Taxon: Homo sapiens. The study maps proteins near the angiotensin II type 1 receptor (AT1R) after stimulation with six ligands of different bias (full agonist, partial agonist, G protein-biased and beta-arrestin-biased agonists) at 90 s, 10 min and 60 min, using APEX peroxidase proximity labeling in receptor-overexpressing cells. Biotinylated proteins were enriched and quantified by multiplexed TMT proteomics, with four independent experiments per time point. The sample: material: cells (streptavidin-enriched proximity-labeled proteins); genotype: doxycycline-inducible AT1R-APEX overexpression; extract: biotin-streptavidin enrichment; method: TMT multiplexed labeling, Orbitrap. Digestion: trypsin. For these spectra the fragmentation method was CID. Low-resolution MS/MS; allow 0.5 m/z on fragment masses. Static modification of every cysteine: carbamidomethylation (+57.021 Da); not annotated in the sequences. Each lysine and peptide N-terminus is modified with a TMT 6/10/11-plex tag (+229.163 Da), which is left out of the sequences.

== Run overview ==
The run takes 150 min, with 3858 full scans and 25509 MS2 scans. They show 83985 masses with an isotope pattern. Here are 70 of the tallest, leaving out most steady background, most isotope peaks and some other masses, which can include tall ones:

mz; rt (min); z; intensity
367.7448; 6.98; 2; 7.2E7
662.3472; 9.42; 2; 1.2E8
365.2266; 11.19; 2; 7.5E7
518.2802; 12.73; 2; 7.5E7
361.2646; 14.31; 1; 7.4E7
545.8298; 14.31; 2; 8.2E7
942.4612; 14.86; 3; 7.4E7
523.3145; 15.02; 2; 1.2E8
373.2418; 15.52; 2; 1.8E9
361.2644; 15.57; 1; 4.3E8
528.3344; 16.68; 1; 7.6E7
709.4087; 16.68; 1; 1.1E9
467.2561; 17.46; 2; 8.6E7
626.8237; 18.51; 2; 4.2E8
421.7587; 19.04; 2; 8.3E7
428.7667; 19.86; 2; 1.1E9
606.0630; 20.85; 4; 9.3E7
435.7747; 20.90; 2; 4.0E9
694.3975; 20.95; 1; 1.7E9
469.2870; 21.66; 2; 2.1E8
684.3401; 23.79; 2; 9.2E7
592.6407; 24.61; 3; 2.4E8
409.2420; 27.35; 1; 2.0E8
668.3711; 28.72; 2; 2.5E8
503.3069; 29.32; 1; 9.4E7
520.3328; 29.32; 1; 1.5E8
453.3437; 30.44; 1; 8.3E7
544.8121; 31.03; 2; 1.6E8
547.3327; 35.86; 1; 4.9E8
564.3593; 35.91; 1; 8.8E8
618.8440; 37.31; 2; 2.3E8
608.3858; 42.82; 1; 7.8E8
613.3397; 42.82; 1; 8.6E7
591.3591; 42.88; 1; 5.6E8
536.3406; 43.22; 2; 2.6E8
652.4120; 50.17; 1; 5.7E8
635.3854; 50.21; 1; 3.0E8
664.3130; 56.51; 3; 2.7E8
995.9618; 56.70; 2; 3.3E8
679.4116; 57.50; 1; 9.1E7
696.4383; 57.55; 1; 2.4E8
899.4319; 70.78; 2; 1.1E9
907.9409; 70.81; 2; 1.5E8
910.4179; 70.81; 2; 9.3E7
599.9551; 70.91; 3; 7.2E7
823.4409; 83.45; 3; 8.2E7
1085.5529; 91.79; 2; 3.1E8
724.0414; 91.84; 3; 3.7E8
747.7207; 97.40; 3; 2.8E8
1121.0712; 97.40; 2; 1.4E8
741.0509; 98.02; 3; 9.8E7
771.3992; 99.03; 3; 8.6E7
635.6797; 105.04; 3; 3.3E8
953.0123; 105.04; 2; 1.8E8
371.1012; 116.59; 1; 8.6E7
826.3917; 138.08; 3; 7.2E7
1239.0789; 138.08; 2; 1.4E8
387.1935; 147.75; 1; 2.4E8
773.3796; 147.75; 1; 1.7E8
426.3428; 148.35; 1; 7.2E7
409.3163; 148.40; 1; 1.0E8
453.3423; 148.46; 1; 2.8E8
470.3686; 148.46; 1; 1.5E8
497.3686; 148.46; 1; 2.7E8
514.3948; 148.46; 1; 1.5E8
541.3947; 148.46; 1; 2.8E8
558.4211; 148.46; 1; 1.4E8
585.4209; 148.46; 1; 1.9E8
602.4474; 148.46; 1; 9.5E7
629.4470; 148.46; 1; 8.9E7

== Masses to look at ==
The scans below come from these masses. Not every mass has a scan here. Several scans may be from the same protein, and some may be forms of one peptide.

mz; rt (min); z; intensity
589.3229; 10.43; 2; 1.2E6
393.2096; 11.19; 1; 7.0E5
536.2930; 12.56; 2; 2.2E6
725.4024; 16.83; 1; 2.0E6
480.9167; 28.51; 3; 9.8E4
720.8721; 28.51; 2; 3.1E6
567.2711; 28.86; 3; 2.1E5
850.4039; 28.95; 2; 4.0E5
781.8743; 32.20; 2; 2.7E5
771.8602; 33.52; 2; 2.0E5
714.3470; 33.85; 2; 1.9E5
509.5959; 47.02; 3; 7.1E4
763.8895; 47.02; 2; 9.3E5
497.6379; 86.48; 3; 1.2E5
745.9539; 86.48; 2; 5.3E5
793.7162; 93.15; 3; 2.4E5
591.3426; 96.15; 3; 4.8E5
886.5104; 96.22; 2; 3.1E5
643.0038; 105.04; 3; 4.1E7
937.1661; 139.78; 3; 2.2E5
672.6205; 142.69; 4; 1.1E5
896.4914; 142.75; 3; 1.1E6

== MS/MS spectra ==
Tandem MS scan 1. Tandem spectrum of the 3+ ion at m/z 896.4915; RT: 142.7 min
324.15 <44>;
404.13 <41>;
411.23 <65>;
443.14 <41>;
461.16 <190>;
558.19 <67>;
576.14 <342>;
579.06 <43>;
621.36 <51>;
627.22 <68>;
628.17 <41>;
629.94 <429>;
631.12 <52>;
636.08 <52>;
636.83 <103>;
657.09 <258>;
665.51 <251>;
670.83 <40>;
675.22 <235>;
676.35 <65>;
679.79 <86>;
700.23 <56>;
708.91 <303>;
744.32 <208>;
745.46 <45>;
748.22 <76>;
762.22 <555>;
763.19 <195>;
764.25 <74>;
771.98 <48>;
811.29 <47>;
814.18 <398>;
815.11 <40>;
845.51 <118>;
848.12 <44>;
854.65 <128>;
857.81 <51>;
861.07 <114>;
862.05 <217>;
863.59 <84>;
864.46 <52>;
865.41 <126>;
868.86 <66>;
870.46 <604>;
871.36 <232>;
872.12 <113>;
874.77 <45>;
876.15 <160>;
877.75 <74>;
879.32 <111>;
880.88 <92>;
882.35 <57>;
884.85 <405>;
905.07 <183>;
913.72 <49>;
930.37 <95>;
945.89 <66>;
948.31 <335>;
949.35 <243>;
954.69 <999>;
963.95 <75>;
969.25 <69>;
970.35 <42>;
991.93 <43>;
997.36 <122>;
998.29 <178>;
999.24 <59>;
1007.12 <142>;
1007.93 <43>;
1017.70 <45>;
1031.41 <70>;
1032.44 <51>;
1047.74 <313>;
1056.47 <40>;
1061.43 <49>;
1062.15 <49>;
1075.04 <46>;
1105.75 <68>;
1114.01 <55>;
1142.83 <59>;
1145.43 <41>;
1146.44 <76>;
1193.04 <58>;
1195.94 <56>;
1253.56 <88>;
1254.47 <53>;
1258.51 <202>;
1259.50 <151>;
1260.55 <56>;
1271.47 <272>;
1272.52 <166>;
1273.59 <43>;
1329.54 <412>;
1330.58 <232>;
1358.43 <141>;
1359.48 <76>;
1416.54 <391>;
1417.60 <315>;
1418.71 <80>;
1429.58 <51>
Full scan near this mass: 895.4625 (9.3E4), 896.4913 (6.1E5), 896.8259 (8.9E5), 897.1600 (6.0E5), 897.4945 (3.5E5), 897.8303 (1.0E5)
Peak labels: 404.13 y3; 443.14 y4-H2O; 461.16 y4; 558.19 y5-H2O; 576.14 y5; 629.94 b9 2+; 636.83 y12 2+; 657.09 y6-H2O or b4; 675.22 y6; 676.35 y6 M+1; 679.79 y13 2+; 708.91 b11 2+; 744.32 b5; 745.46 b5 M+1; 762.22 y7; 763.19 y7 M+1; 771.98 y15 2+; 814.18 b13 2+; 870.46 b14 2+; 905.07 b15-H2O 2+; 930.37 y9-H2O; 948.31 y9; 949.35 y9 M+1; 954.69 b16-H2O 2+; 1007.12 b17 2+ or y19-H2O 2+; 1031.41 b7; 1032.44 b7 M+1; 1047.74 b18-H2O 2+; 1056.47 b18 2+; 1061.43 y10; 1114.01 b19 2+; 1145.43 b8; 1193.04 b21 2+; 1253.56 y12-H2O; 1258.51 b9; 1259.50 b9 M+1; 1271.47 y12; 1272.52 y12 M+1; 1329.54 b10; 1330.58 b10 M+1; 1358.43 y13; 1359.48 y13 M+1; 1416.54 b11; 1417.60 b11 M+1; 1429.58 y14
Top hit: LNVTSTWNLASPLLSVSVDGTQR
Certainty: 99%
Protein: Propionyl-CoA carboxylase alpha chain, mitochondrial (PCCA, P05165)

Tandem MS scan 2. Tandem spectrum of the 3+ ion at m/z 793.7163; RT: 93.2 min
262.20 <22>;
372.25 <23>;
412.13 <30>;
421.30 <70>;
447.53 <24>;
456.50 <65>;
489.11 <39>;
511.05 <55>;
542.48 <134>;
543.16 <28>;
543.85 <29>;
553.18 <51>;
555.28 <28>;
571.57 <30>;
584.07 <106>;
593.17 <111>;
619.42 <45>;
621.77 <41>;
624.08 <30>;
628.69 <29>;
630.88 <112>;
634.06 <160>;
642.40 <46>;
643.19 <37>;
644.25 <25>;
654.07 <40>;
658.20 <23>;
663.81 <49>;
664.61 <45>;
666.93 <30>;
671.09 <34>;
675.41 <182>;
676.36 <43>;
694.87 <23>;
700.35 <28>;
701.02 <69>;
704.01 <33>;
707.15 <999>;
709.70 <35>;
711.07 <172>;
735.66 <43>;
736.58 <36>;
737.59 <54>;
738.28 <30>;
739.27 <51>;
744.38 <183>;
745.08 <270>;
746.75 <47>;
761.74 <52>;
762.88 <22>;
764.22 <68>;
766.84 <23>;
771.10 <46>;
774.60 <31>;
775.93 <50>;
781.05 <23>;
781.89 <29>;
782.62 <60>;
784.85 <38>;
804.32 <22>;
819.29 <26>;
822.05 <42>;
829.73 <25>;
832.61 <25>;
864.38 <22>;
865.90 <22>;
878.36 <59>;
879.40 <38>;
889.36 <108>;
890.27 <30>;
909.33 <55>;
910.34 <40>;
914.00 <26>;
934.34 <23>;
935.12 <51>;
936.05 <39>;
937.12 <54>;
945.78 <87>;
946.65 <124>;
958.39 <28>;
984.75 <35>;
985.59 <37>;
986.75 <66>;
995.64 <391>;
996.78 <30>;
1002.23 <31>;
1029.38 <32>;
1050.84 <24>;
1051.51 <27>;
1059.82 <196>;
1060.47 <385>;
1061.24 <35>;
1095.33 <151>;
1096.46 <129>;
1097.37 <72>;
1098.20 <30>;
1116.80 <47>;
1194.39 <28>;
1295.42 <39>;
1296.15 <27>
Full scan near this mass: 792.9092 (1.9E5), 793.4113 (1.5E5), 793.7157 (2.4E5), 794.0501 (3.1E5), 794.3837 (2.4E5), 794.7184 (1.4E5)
Peak labels: nothing assigned
Top hit: unassigned

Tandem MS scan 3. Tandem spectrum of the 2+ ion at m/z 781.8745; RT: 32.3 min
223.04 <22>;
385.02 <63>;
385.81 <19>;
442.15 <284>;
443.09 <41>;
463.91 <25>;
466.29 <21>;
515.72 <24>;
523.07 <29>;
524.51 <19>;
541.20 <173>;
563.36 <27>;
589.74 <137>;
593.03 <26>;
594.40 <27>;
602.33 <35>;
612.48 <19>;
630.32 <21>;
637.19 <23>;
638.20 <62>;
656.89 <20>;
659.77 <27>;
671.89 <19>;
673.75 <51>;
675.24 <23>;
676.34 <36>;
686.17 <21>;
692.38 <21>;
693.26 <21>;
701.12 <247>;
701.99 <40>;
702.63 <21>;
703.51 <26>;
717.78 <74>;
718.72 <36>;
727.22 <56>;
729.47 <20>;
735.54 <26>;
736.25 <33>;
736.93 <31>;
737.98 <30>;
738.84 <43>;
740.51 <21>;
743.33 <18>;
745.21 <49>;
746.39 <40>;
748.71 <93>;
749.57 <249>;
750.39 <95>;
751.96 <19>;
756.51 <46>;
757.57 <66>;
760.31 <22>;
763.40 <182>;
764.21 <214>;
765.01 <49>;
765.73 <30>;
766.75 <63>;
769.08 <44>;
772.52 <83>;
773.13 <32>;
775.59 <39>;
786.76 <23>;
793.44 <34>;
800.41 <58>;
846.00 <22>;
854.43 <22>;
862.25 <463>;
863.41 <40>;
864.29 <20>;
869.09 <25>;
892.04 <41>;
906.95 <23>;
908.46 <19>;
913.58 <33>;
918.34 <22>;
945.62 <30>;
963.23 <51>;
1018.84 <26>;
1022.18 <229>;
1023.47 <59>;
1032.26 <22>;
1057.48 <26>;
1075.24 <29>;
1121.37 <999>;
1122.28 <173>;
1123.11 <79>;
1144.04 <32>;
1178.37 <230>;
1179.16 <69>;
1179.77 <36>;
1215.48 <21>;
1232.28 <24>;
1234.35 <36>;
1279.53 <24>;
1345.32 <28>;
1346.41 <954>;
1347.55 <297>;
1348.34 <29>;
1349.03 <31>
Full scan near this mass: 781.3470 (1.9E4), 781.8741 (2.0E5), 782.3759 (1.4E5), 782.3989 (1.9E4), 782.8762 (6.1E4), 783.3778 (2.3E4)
Peak labels: 385.02 y4; 442.15 y5; 443.09 y5 M+1; 523.07 y6-H2O; 541.20 y6; 701.12 y7; 701.99 y7 M+1; 745.21 b5-H2O; 763.40 b5; 772.52 parent-H2O 2+; 862.25 b6; 863.41 b6 M+1; 1022.18 b7; 1121.37 b8; 1122.28 b8 M+1; 1178.37 b9; 1346.41 b11; 1347.55 b11 M+1
Top hit: M(+15.99)ADEAVCVGPAPT
Certainty: 99%
Protein: Propionyl-CoA carboxylase alpha chain, mitochondrial (PCCA, P05165)

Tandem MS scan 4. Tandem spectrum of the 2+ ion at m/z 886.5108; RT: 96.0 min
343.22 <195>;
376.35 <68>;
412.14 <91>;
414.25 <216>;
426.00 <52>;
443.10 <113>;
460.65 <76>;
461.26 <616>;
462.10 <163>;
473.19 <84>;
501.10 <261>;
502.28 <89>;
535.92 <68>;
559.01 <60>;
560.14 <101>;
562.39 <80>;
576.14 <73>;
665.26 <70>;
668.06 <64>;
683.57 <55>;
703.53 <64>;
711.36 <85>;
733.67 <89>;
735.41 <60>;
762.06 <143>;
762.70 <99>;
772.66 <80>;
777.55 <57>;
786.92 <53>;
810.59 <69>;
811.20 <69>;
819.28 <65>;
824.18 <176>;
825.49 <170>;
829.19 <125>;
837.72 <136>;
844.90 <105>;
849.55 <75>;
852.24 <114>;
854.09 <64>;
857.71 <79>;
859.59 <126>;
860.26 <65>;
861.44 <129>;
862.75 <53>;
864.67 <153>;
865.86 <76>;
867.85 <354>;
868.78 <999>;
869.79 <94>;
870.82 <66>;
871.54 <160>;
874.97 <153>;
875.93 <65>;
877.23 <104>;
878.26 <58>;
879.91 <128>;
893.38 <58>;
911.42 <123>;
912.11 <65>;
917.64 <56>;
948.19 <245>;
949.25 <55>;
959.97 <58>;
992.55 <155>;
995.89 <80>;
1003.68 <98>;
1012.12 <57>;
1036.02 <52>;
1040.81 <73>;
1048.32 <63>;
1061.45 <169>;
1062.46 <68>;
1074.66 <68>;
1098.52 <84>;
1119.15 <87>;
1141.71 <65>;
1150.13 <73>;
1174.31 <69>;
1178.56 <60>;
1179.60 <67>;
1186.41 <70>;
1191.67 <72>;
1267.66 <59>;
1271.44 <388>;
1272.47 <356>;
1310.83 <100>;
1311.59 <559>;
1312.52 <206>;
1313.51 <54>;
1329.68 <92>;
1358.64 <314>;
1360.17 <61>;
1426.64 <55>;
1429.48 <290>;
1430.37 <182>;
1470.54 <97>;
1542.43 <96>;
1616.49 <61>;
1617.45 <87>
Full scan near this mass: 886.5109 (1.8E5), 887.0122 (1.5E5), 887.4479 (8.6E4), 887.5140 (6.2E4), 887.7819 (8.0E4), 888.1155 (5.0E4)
Against scan 1, this peptide measures about 915.45 Da lighter. Recurring here: that scan's y4, y5, y7, y9, y10, y12, y13 and y14. Shifted by that mass: scan 1's b9 to 343.22 (b1 here), b10 to 414.25 (b2 here), b11 to 501.10 (b3 here).
Peak labels: 343.22 b1; 414.25 b2; 443.10 y4-H2O; 461.26 y4; 462.10 y4 M+1; 473.19 a3; 501.10 b3; 502.28 b3 M+1; 559.01 y5-NH3; 576.14 y5; 711.36 b5; 762.06 y7; 824.18 b6; 861.44 y8; 877.23 parent-H2O 2+; 893.38 b7-H2O; 911.42 b7; 948.19 y9; 949.25 y9 M+1; 992.55 b8-H2O; 1061.45 y10; 1062.46 y10 M+1; 1178.56 b10-H2O; 1271.44 y12; 1272.47 y12 M+1; 1311.59 b11; 1312.52 b11 M+1; 1358.64 y13; 1429.48 y14; 1430.37 y14 M+1
Top hit: LASPLLSVSVDGTQR
Certainty: 99%
Protein: Propionyl-CoA carboxylase alpha chain, mitochondrial (PCCA, P05165)

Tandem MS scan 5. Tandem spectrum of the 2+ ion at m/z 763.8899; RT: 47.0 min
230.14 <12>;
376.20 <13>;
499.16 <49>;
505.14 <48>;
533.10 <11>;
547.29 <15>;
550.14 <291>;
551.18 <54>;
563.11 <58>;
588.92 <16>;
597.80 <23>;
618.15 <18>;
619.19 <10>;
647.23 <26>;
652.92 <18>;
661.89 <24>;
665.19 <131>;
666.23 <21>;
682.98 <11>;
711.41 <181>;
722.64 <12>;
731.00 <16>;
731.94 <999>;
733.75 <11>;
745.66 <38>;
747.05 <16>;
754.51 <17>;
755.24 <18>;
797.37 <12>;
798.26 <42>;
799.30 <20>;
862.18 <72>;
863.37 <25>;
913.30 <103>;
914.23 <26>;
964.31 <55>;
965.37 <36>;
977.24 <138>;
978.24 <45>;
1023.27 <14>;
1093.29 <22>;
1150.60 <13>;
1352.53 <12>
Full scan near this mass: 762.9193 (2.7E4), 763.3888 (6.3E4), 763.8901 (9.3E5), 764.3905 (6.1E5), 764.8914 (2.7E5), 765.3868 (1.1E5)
Peak labels: 550.14 y4; 551.18 y4 M+1; 563.11 b3; 647.23 y5-H2O; 665.19 y5; 666.23 y5 M+1; 862.18 b6; 863.37 b6 M+1; 964.31 y8; 965.37 y8 M+1; 977.24 b7; 978.24 b7 M+1; 1352.53 b10
Top hit: M(+15.99)ADALDN(+0.98)YVIR
Certainty: 99%
Protein: Propionyl-CoA carboxylase alpha chain, mitochondrial (PCCA, P05165)

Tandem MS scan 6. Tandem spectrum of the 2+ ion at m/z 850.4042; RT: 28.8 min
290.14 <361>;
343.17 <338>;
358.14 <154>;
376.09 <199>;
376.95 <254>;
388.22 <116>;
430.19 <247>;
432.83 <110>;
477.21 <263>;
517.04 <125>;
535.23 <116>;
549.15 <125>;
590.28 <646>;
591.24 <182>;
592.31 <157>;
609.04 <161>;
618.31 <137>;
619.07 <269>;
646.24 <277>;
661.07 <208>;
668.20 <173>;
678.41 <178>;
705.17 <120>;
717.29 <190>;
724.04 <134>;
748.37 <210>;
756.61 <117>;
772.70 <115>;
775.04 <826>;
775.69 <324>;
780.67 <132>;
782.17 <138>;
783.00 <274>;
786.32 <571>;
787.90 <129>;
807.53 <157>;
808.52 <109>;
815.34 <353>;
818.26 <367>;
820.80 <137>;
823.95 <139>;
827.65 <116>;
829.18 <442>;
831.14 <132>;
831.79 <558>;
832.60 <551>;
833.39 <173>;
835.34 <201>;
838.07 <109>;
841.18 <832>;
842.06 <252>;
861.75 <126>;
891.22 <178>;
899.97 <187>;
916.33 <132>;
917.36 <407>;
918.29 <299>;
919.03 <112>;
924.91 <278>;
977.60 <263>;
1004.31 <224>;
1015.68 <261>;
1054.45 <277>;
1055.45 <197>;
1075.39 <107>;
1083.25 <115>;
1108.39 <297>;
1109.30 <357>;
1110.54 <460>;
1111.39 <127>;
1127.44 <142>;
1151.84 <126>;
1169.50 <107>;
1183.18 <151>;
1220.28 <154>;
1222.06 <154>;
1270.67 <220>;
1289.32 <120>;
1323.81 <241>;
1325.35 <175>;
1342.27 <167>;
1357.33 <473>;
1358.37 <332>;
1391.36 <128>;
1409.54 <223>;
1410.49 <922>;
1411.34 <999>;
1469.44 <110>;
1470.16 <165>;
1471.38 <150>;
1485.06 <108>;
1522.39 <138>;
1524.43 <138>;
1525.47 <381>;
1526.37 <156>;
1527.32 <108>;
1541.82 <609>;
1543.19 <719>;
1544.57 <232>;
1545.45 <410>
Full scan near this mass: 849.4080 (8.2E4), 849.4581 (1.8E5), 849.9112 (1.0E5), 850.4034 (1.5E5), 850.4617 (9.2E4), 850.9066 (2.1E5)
Peak labels: 290.14 y2; 343.17 b1; 430.19 b2; 517.04 b3; 609.04 y5; 618.31 a4; 646.24 b4; 775.04 b5; 783.00 y7; 829.18 b6-NH3; 841.18 parent-H2O 2+; 917.36 b7; 918.29 b7 M+1; 1004.31 b8; 1054.45 y10; 1055.45 y10 M+1; 1183.18 y11; 1357.33 y13; 1358.37 y13 M+1; 1410.49 b12; 1411.34 b12 M+1; 1525.47 b13; 1526.37 b13 M+1
Top hit: LSSQ(+0.98)EAASSFGDDR
Certainty: 98%
Protein: Propionyl-CoA carboxylase alpha chain, mitochondrial (PCCA, P05165)

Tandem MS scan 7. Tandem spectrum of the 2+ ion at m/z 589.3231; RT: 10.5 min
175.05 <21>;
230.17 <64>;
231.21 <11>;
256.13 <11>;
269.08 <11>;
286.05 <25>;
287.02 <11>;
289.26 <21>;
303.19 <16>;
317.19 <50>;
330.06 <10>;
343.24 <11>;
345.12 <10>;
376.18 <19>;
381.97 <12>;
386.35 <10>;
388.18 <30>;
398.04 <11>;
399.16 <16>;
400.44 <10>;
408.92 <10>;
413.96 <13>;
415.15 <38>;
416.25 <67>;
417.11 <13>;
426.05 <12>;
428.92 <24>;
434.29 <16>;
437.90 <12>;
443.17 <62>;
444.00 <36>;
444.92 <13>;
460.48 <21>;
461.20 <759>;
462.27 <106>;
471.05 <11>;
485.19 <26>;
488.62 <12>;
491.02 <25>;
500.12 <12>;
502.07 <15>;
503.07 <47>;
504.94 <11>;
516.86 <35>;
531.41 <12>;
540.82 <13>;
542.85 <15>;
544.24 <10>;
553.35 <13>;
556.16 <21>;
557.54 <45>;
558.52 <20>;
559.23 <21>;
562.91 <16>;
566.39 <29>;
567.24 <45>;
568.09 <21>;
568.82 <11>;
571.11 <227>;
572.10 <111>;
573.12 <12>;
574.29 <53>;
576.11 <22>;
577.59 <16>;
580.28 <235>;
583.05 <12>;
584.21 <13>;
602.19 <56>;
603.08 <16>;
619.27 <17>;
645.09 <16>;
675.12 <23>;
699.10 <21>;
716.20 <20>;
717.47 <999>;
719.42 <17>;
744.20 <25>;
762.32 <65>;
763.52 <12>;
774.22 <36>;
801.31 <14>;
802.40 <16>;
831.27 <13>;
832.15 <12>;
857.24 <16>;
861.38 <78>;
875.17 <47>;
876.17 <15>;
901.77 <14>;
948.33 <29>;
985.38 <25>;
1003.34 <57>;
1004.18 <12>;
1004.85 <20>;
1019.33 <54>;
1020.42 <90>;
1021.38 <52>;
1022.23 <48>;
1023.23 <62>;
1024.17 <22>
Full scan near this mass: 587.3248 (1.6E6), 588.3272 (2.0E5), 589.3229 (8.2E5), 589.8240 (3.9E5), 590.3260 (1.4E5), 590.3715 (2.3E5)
Compared with scan 4, this peptide measures about 594.38 Da lighter. The peaks in common include that scan's y4, y5, y7 and y8. Moved by the same mass: scan 4's b7 to 317.19 (b1 here), b11 to 717.47 (b5 here).
Peak labels: 175.05 y1; 286.05 y2-NH3; 317.19 b1; 388.18 a2; 416.25 b2; 417.11 b2 M+1; 443.17 y4-H2O; 461.20 y4; 462.27 y4 M+1; 485.19 b3-H2O; 559.23 y5-NH3; 574.29 a4; 576.11 y5; 580.28 parent-H2O 2+; 602.19 b4; 603.08 b4 M+1; 717.47 b5; 762.32 y7; 763.52 y7 M+1; 774.22 b6; 861.38 y8; 985.38 b8-H2O; 1003.34 b8; 1004.18 b8 M+1
Top hit: SVSVDGTQR
Certainty: 99%
Protein: Propionyl-CoA carboxylase alpha chain, mitochondrial (PCCA, P05165)

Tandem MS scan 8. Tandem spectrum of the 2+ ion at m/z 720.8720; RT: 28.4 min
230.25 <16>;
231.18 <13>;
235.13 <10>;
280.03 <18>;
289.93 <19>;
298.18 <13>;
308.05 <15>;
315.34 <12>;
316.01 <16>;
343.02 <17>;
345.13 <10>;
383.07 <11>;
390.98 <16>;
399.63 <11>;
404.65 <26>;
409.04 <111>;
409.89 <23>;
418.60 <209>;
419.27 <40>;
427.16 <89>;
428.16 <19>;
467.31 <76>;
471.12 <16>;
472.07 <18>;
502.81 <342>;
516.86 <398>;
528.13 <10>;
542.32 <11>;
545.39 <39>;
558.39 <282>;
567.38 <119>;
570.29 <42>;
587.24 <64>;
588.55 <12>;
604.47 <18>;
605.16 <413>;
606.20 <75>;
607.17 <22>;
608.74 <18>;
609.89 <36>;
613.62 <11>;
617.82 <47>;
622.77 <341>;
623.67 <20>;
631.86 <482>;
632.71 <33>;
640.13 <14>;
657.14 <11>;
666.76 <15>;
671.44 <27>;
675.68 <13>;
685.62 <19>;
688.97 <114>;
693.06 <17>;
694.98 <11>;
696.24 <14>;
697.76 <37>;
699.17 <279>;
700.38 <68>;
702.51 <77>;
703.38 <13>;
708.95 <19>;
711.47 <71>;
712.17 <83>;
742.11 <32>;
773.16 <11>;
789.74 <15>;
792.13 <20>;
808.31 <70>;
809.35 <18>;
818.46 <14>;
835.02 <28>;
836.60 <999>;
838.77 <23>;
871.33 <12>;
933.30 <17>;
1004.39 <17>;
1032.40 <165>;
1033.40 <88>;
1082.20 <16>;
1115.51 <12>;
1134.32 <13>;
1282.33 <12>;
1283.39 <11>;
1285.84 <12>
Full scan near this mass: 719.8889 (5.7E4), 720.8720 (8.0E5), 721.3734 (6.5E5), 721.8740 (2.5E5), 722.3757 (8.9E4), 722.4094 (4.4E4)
Peak labels: 409.04 y3; 409.89 y3 M+1; 418.60 b5 2+; 427.16 y7-H2O 2+; 467.31 b6 2+; 516.86 b7 2+; 558.39 b8-H2O 2+; 567.38 b8 2+; 570.29 b3; 587.24 y5-H2O; 605.16 y5; 606.20 y5 M+1; 622.77 b9-H2O 2+; 631.86 b9 2+; 671.44 a4; 699.17 b4; 742.11 y6; 808.31 a5; 836.60 b5; 1032.40 b7; 1033.40 b7 M+1
Top hit: LQVEHPVTEC
Certainty: 99%
Protein: Propionyl-CoA carboxylase alpha chain, mitochondrial (PCCA, P05165)

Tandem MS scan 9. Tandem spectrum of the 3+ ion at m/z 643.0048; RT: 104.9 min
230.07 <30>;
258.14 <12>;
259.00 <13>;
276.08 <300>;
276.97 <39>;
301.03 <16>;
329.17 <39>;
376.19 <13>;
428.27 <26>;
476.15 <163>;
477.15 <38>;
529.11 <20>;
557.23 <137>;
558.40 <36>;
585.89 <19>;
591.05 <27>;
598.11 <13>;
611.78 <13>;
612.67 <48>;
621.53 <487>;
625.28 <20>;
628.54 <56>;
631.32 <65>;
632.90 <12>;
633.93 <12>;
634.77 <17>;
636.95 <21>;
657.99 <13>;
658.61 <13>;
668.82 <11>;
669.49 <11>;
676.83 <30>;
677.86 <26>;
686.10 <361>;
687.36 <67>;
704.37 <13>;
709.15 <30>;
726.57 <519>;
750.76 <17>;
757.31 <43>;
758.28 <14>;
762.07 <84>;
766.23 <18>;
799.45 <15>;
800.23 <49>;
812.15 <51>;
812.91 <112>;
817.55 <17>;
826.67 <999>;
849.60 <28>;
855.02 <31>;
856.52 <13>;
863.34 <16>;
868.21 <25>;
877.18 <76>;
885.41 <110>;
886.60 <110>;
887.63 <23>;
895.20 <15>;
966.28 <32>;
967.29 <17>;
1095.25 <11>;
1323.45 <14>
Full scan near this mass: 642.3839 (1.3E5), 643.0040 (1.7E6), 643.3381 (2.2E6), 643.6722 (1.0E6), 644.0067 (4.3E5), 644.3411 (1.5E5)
Peak labels: nothing assigned
Top hit: no peptide assigned

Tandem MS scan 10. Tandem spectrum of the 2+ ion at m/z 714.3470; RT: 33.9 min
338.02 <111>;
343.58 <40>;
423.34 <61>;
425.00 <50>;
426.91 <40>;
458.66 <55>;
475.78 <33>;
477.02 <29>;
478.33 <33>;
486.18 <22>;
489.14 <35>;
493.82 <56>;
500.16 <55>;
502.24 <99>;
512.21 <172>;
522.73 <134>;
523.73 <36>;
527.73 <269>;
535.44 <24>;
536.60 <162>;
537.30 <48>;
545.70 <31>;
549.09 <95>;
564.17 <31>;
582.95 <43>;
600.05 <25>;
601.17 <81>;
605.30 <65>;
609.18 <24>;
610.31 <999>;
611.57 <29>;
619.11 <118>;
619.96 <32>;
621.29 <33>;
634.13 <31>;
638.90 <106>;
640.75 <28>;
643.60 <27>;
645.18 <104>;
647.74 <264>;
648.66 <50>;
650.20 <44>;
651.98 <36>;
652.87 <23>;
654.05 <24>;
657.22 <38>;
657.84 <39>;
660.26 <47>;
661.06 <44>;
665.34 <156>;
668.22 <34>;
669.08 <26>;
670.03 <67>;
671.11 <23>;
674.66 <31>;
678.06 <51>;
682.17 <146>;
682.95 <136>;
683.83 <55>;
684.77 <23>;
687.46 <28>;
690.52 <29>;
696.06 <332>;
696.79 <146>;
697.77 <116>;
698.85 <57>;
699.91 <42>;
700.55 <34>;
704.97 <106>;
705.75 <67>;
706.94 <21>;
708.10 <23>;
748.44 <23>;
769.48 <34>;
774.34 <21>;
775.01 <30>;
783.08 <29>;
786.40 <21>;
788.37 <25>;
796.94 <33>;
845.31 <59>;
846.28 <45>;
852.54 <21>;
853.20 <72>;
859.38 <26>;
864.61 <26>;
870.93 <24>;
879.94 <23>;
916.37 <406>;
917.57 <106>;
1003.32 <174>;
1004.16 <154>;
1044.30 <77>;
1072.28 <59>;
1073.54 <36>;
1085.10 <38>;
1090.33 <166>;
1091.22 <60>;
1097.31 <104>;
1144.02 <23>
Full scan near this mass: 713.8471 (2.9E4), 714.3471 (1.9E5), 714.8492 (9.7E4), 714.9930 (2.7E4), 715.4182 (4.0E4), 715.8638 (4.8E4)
Peak labels: 338.02 y3; 425.00 y4; 489.14 a3; 512.21 y5; 645.18 b4; 654.05 y7; 704.97 parent-H2O 2+; 774.34 b5; 783.08 y8; 845.31 b6; 916.37 b7; 1003.32 b8; 1090.33 b9; 1091.22 b9 M+1
Top hit: LSSQEAASSFGD
Certainty: 99%
Protein: Propionyl-CoA carboxylase alpha chain, mitochondrial (PCCA, P05165)

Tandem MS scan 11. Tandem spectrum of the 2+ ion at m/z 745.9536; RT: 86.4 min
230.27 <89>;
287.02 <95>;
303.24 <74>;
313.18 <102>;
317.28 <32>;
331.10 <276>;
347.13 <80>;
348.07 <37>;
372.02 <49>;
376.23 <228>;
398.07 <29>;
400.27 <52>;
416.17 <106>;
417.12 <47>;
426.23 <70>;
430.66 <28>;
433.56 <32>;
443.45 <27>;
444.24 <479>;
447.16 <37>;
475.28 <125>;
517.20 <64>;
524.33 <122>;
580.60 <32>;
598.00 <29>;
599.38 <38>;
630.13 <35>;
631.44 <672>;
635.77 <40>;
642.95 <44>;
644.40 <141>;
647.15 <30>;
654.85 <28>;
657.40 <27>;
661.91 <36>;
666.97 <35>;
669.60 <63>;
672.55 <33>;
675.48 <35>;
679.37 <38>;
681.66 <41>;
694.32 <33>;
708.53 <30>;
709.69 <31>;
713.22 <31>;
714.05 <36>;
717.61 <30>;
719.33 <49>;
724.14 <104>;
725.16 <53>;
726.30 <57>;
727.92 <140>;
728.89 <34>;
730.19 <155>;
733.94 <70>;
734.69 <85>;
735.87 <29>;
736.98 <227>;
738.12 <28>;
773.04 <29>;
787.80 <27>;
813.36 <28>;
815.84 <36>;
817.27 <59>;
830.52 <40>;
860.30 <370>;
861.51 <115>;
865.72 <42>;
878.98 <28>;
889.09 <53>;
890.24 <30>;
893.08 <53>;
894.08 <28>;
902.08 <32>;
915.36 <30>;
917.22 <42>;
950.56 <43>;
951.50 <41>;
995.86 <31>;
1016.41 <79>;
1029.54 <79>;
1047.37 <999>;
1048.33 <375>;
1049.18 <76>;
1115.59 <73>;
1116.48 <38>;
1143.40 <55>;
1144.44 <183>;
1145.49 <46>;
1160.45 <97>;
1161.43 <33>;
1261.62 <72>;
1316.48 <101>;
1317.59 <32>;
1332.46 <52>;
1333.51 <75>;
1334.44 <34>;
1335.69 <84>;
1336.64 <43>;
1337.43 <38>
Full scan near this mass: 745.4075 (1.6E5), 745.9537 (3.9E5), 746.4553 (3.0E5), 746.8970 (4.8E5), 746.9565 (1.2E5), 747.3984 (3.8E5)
Peak labels: 303.24 a1; 331.10 b1; 376.23 y1; 416.17 a2; 426.23 b2-H2O; 444.24 b2; 475.28 y2; 524.33 y8 2+; 631.44 y4; 736.98 parent-H2O 2+; 860.30 b6; 950.56 y7; 1016.41 b8; 1029.54 y8-H2O; 1047.37 y8; 1048.33 y8 M+1; 1115.59 b9; 1116.48 b9 M+1; 1160.45 y9; 1161.43 y9 M+1
Top hit: TIPGFDGVVK
Certainty: 99%
Protein: Propionyl-CoA carboxylase alpha chain, mitochondrial (PCCA, P05165)

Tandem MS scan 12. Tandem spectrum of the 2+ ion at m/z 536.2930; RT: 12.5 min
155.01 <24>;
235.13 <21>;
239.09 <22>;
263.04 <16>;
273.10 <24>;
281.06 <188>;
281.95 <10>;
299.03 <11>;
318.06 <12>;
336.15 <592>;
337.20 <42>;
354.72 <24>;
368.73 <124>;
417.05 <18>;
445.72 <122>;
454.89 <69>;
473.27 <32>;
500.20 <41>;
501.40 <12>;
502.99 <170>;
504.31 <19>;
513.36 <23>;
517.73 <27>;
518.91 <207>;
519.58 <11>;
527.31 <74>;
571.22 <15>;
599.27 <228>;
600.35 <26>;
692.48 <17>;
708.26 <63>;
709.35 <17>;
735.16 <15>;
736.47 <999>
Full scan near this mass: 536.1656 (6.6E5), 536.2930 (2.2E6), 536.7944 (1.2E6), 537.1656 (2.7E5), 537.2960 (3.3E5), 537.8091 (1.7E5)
Peak labels: 239.09 y2; 273.10 a1; 336.15 y3; 368.73 b5 2+; 445.72 b7 2+; 473.27 y4; 500.20 b3; 527.31 parent-H2O 2+; 599.27 b4; 600.35 b4 M+1; 736.47 b5
Top hit: AQAVHPGY
Certainty: 99%
Protein: Propionyl-CoA carboxylase alpha chain, mitochondrial (PCCA, P05165)

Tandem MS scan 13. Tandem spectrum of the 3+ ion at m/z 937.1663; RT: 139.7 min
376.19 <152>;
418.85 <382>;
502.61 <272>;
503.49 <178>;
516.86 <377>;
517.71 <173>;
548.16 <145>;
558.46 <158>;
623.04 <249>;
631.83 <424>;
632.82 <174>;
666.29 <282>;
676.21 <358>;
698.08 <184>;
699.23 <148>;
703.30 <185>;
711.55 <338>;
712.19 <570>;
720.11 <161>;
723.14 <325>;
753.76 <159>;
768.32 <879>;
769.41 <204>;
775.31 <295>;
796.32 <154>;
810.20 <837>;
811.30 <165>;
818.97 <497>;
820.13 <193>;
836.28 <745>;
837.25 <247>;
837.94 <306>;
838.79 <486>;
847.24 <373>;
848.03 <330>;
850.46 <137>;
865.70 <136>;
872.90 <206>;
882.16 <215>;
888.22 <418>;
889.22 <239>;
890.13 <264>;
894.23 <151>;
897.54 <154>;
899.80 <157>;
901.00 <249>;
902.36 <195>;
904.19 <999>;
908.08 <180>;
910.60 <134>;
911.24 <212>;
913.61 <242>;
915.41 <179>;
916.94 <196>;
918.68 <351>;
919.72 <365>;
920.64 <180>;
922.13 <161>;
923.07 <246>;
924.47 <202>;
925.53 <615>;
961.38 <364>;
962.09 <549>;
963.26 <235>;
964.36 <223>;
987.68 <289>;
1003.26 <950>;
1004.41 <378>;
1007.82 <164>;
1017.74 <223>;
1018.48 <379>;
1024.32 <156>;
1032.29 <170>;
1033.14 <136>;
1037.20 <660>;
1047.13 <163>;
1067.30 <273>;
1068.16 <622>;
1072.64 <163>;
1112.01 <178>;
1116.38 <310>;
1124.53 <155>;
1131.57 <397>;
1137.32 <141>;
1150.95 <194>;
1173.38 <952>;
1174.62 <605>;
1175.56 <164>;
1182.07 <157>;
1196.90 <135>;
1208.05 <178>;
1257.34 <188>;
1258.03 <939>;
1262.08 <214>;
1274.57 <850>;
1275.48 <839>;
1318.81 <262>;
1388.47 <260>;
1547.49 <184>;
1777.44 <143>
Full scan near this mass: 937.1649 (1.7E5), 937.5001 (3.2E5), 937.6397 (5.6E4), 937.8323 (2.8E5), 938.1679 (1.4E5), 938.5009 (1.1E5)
Against scan 8, this peptide measures about 1368.75 Da heavier. The peaks in common include scan 8's b5, b7, b7 2+ and b9 2+.
Peak labels: 418.85 b5 2+ or y3; 516.86 b7 2+; 548.16 y4; 631.83 b9 2+; 676.21 y5; 712.19 b10 2+; 768.32 b11 2+; 775.31 y6; 818.97 b12 2+; 836.28 b5; 837.25 b5 M+1; 838.79 y14 2+; 847.24 b13 2+; 888.22 y7; 904.19 b14 2+; 961.38 b15 2+; 1003.26 y8; 1004.41 y8 M+1; 1017.74 b16 2+; 1032.29 b7; 1033.14 b7 M+1; 1067.30 b17 2+; 1116.38 y9; 1131.57 b18 2+; 1173.38 y10; 1274.57 y11; 1275.48 y11 M+1; 1547.49 y13
Top hit: LQVEHPVTECITGLDLVQEMIR
Certainty: 99%
Protein: Propionyl-CoA carboxylase alpha chain, mitochondrial (PCCA, P05165)

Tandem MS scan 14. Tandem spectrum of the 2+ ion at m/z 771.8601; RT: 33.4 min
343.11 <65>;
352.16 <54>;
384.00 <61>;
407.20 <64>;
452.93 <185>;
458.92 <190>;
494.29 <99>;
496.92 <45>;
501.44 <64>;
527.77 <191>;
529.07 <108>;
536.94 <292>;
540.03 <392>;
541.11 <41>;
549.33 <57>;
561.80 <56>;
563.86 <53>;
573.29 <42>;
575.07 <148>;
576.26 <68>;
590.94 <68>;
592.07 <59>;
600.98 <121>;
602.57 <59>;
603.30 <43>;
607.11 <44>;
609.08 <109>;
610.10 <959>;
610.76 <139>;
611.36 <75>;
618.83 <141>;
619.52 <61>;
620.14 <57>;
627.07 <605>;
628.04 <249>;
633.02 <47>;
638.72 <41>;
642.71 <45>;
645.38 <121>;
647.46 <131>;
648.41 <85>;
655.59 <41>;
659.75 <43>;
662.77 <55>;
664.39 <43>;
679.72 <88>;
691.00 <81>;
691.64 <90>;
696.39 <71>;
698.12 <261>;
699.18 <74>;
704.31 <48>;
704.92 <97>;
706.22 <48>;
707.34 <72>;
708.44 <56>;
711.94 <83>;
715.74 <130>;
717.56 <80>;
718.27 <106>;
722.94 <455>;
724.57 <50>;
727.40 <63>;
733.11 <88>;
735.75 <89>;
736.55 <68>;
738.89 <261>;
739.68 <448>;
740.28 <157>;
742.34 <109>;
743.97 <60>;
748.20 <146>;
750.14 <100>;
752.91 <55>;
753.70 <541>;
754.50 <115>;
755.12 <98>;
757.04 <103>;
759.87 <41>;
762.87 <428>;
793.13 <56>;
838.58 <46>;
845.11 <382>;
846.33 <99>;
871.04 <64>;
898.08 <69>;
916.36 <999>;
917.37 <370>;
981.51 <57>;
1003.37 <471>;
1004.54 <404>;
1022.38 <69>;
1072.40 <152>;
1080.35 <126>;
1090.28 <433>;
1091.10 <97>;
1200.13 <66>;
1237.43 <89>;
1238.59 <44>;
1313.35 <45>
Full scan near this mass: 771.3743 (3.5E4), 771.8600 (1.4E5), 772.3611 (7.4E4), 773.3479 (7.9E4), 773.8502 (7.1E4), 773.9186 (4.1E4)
Relative to scan 10, the neutral mass is about 115.03 Da heavier. Recurring here: that scan's b4, b7, b8 and b9. Shifted by that mass: that scan's y3 to 452.93 (y4 here), y4 to 540.03 (y5 here), y5 to 627.07 (y6 here).
Peak labels: 343.11 b1; 452.93 y4; 540.03 y5; 541.11 y5 M+1; 609.08 y6-H2O; 627.07 y6; 628.04 y6 M+1; 645.38 b4; 698.12 y7; 699.18 y7 M+1; 762.87 parent-H2O 2+; 916.36 b7; 917.37 b7 M+1; 1003.37 b8; 1072.40 b9-H2O; 1090.28 b9; 1091.10 b9 M+1; 1237.43 b10; 1238.59 b10 M+1
Top hit: LSSQEAASSFGDD
Certainty: 99%
Protein: Propionyl-CoA carboxylase alpha chain, mitochondrial (PCCA, P05165)

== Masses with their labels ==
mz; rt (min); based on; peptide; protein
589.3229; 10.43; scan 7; SVSVDGTQR; PCCA
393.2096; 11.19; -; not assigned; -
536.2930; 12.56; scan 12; AQAVHPGY; PCCA
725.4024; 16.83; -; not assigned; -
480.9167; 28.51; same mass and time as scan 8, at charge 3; LQVEHPVTEC; PCCA
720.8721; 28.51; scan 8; LQVEHPVTEC; PCCA
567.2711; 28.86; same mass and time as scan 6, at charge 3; LSSQ(+0.98)EAASSFGDDR; PCCA
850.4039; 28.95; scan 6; LSSQ(+0.98)EAASSFGDDR; PCCA
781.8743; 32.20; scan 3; M(+15.99)ADEAVCVGPAPT; PCCA
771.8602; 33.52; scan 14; LSSQEAASSFGDD; PCCA
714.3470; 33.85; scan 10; LSSQEAASSFGD; PCCA
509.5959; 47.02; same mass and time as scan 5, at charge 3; M(+15.99)ADALDN(+0.98)YVIR; PCCA
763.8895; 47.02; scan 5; M(+15.99)ADALDN(+0.98)YVIR; PCCA
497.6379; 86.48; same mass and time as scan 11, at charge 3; TIPGFDGVVK; PCCA
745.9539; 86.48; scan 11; TIPGFDGVVK; PCCA
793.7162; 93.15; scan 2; not assigned; -
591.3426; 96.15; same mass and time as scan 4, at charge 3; LASPLLSVSVDGTQR; PCCA
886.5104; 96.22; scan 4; LASPLLSVSVDGTQR; PCCA
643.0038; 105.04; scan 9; not assigned; -
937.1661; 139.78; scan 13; LQVEHPVTECITGLDLVQEMIR; PCCA
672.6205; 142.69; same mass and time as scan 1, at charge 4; LNVTSTWNLASPLLSVSVDGTQR; PCCA
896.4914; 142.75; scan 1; LNVTSTWNLASPLLSVSVDGTQR; PCCA

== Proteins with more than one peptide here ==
- Scans 1, 3, 4, 5, 6, 7, 8, 10, 11, 12, 13 and 14: 12 peptides of Propionyl-CoA carboxylase alpha chain, mitochondrial (PCCA, P05165). These scans cover residues 105-117, 136-143, 191-200, 244-257, 354-375, 466-476 and 590-612 of its 728 residues.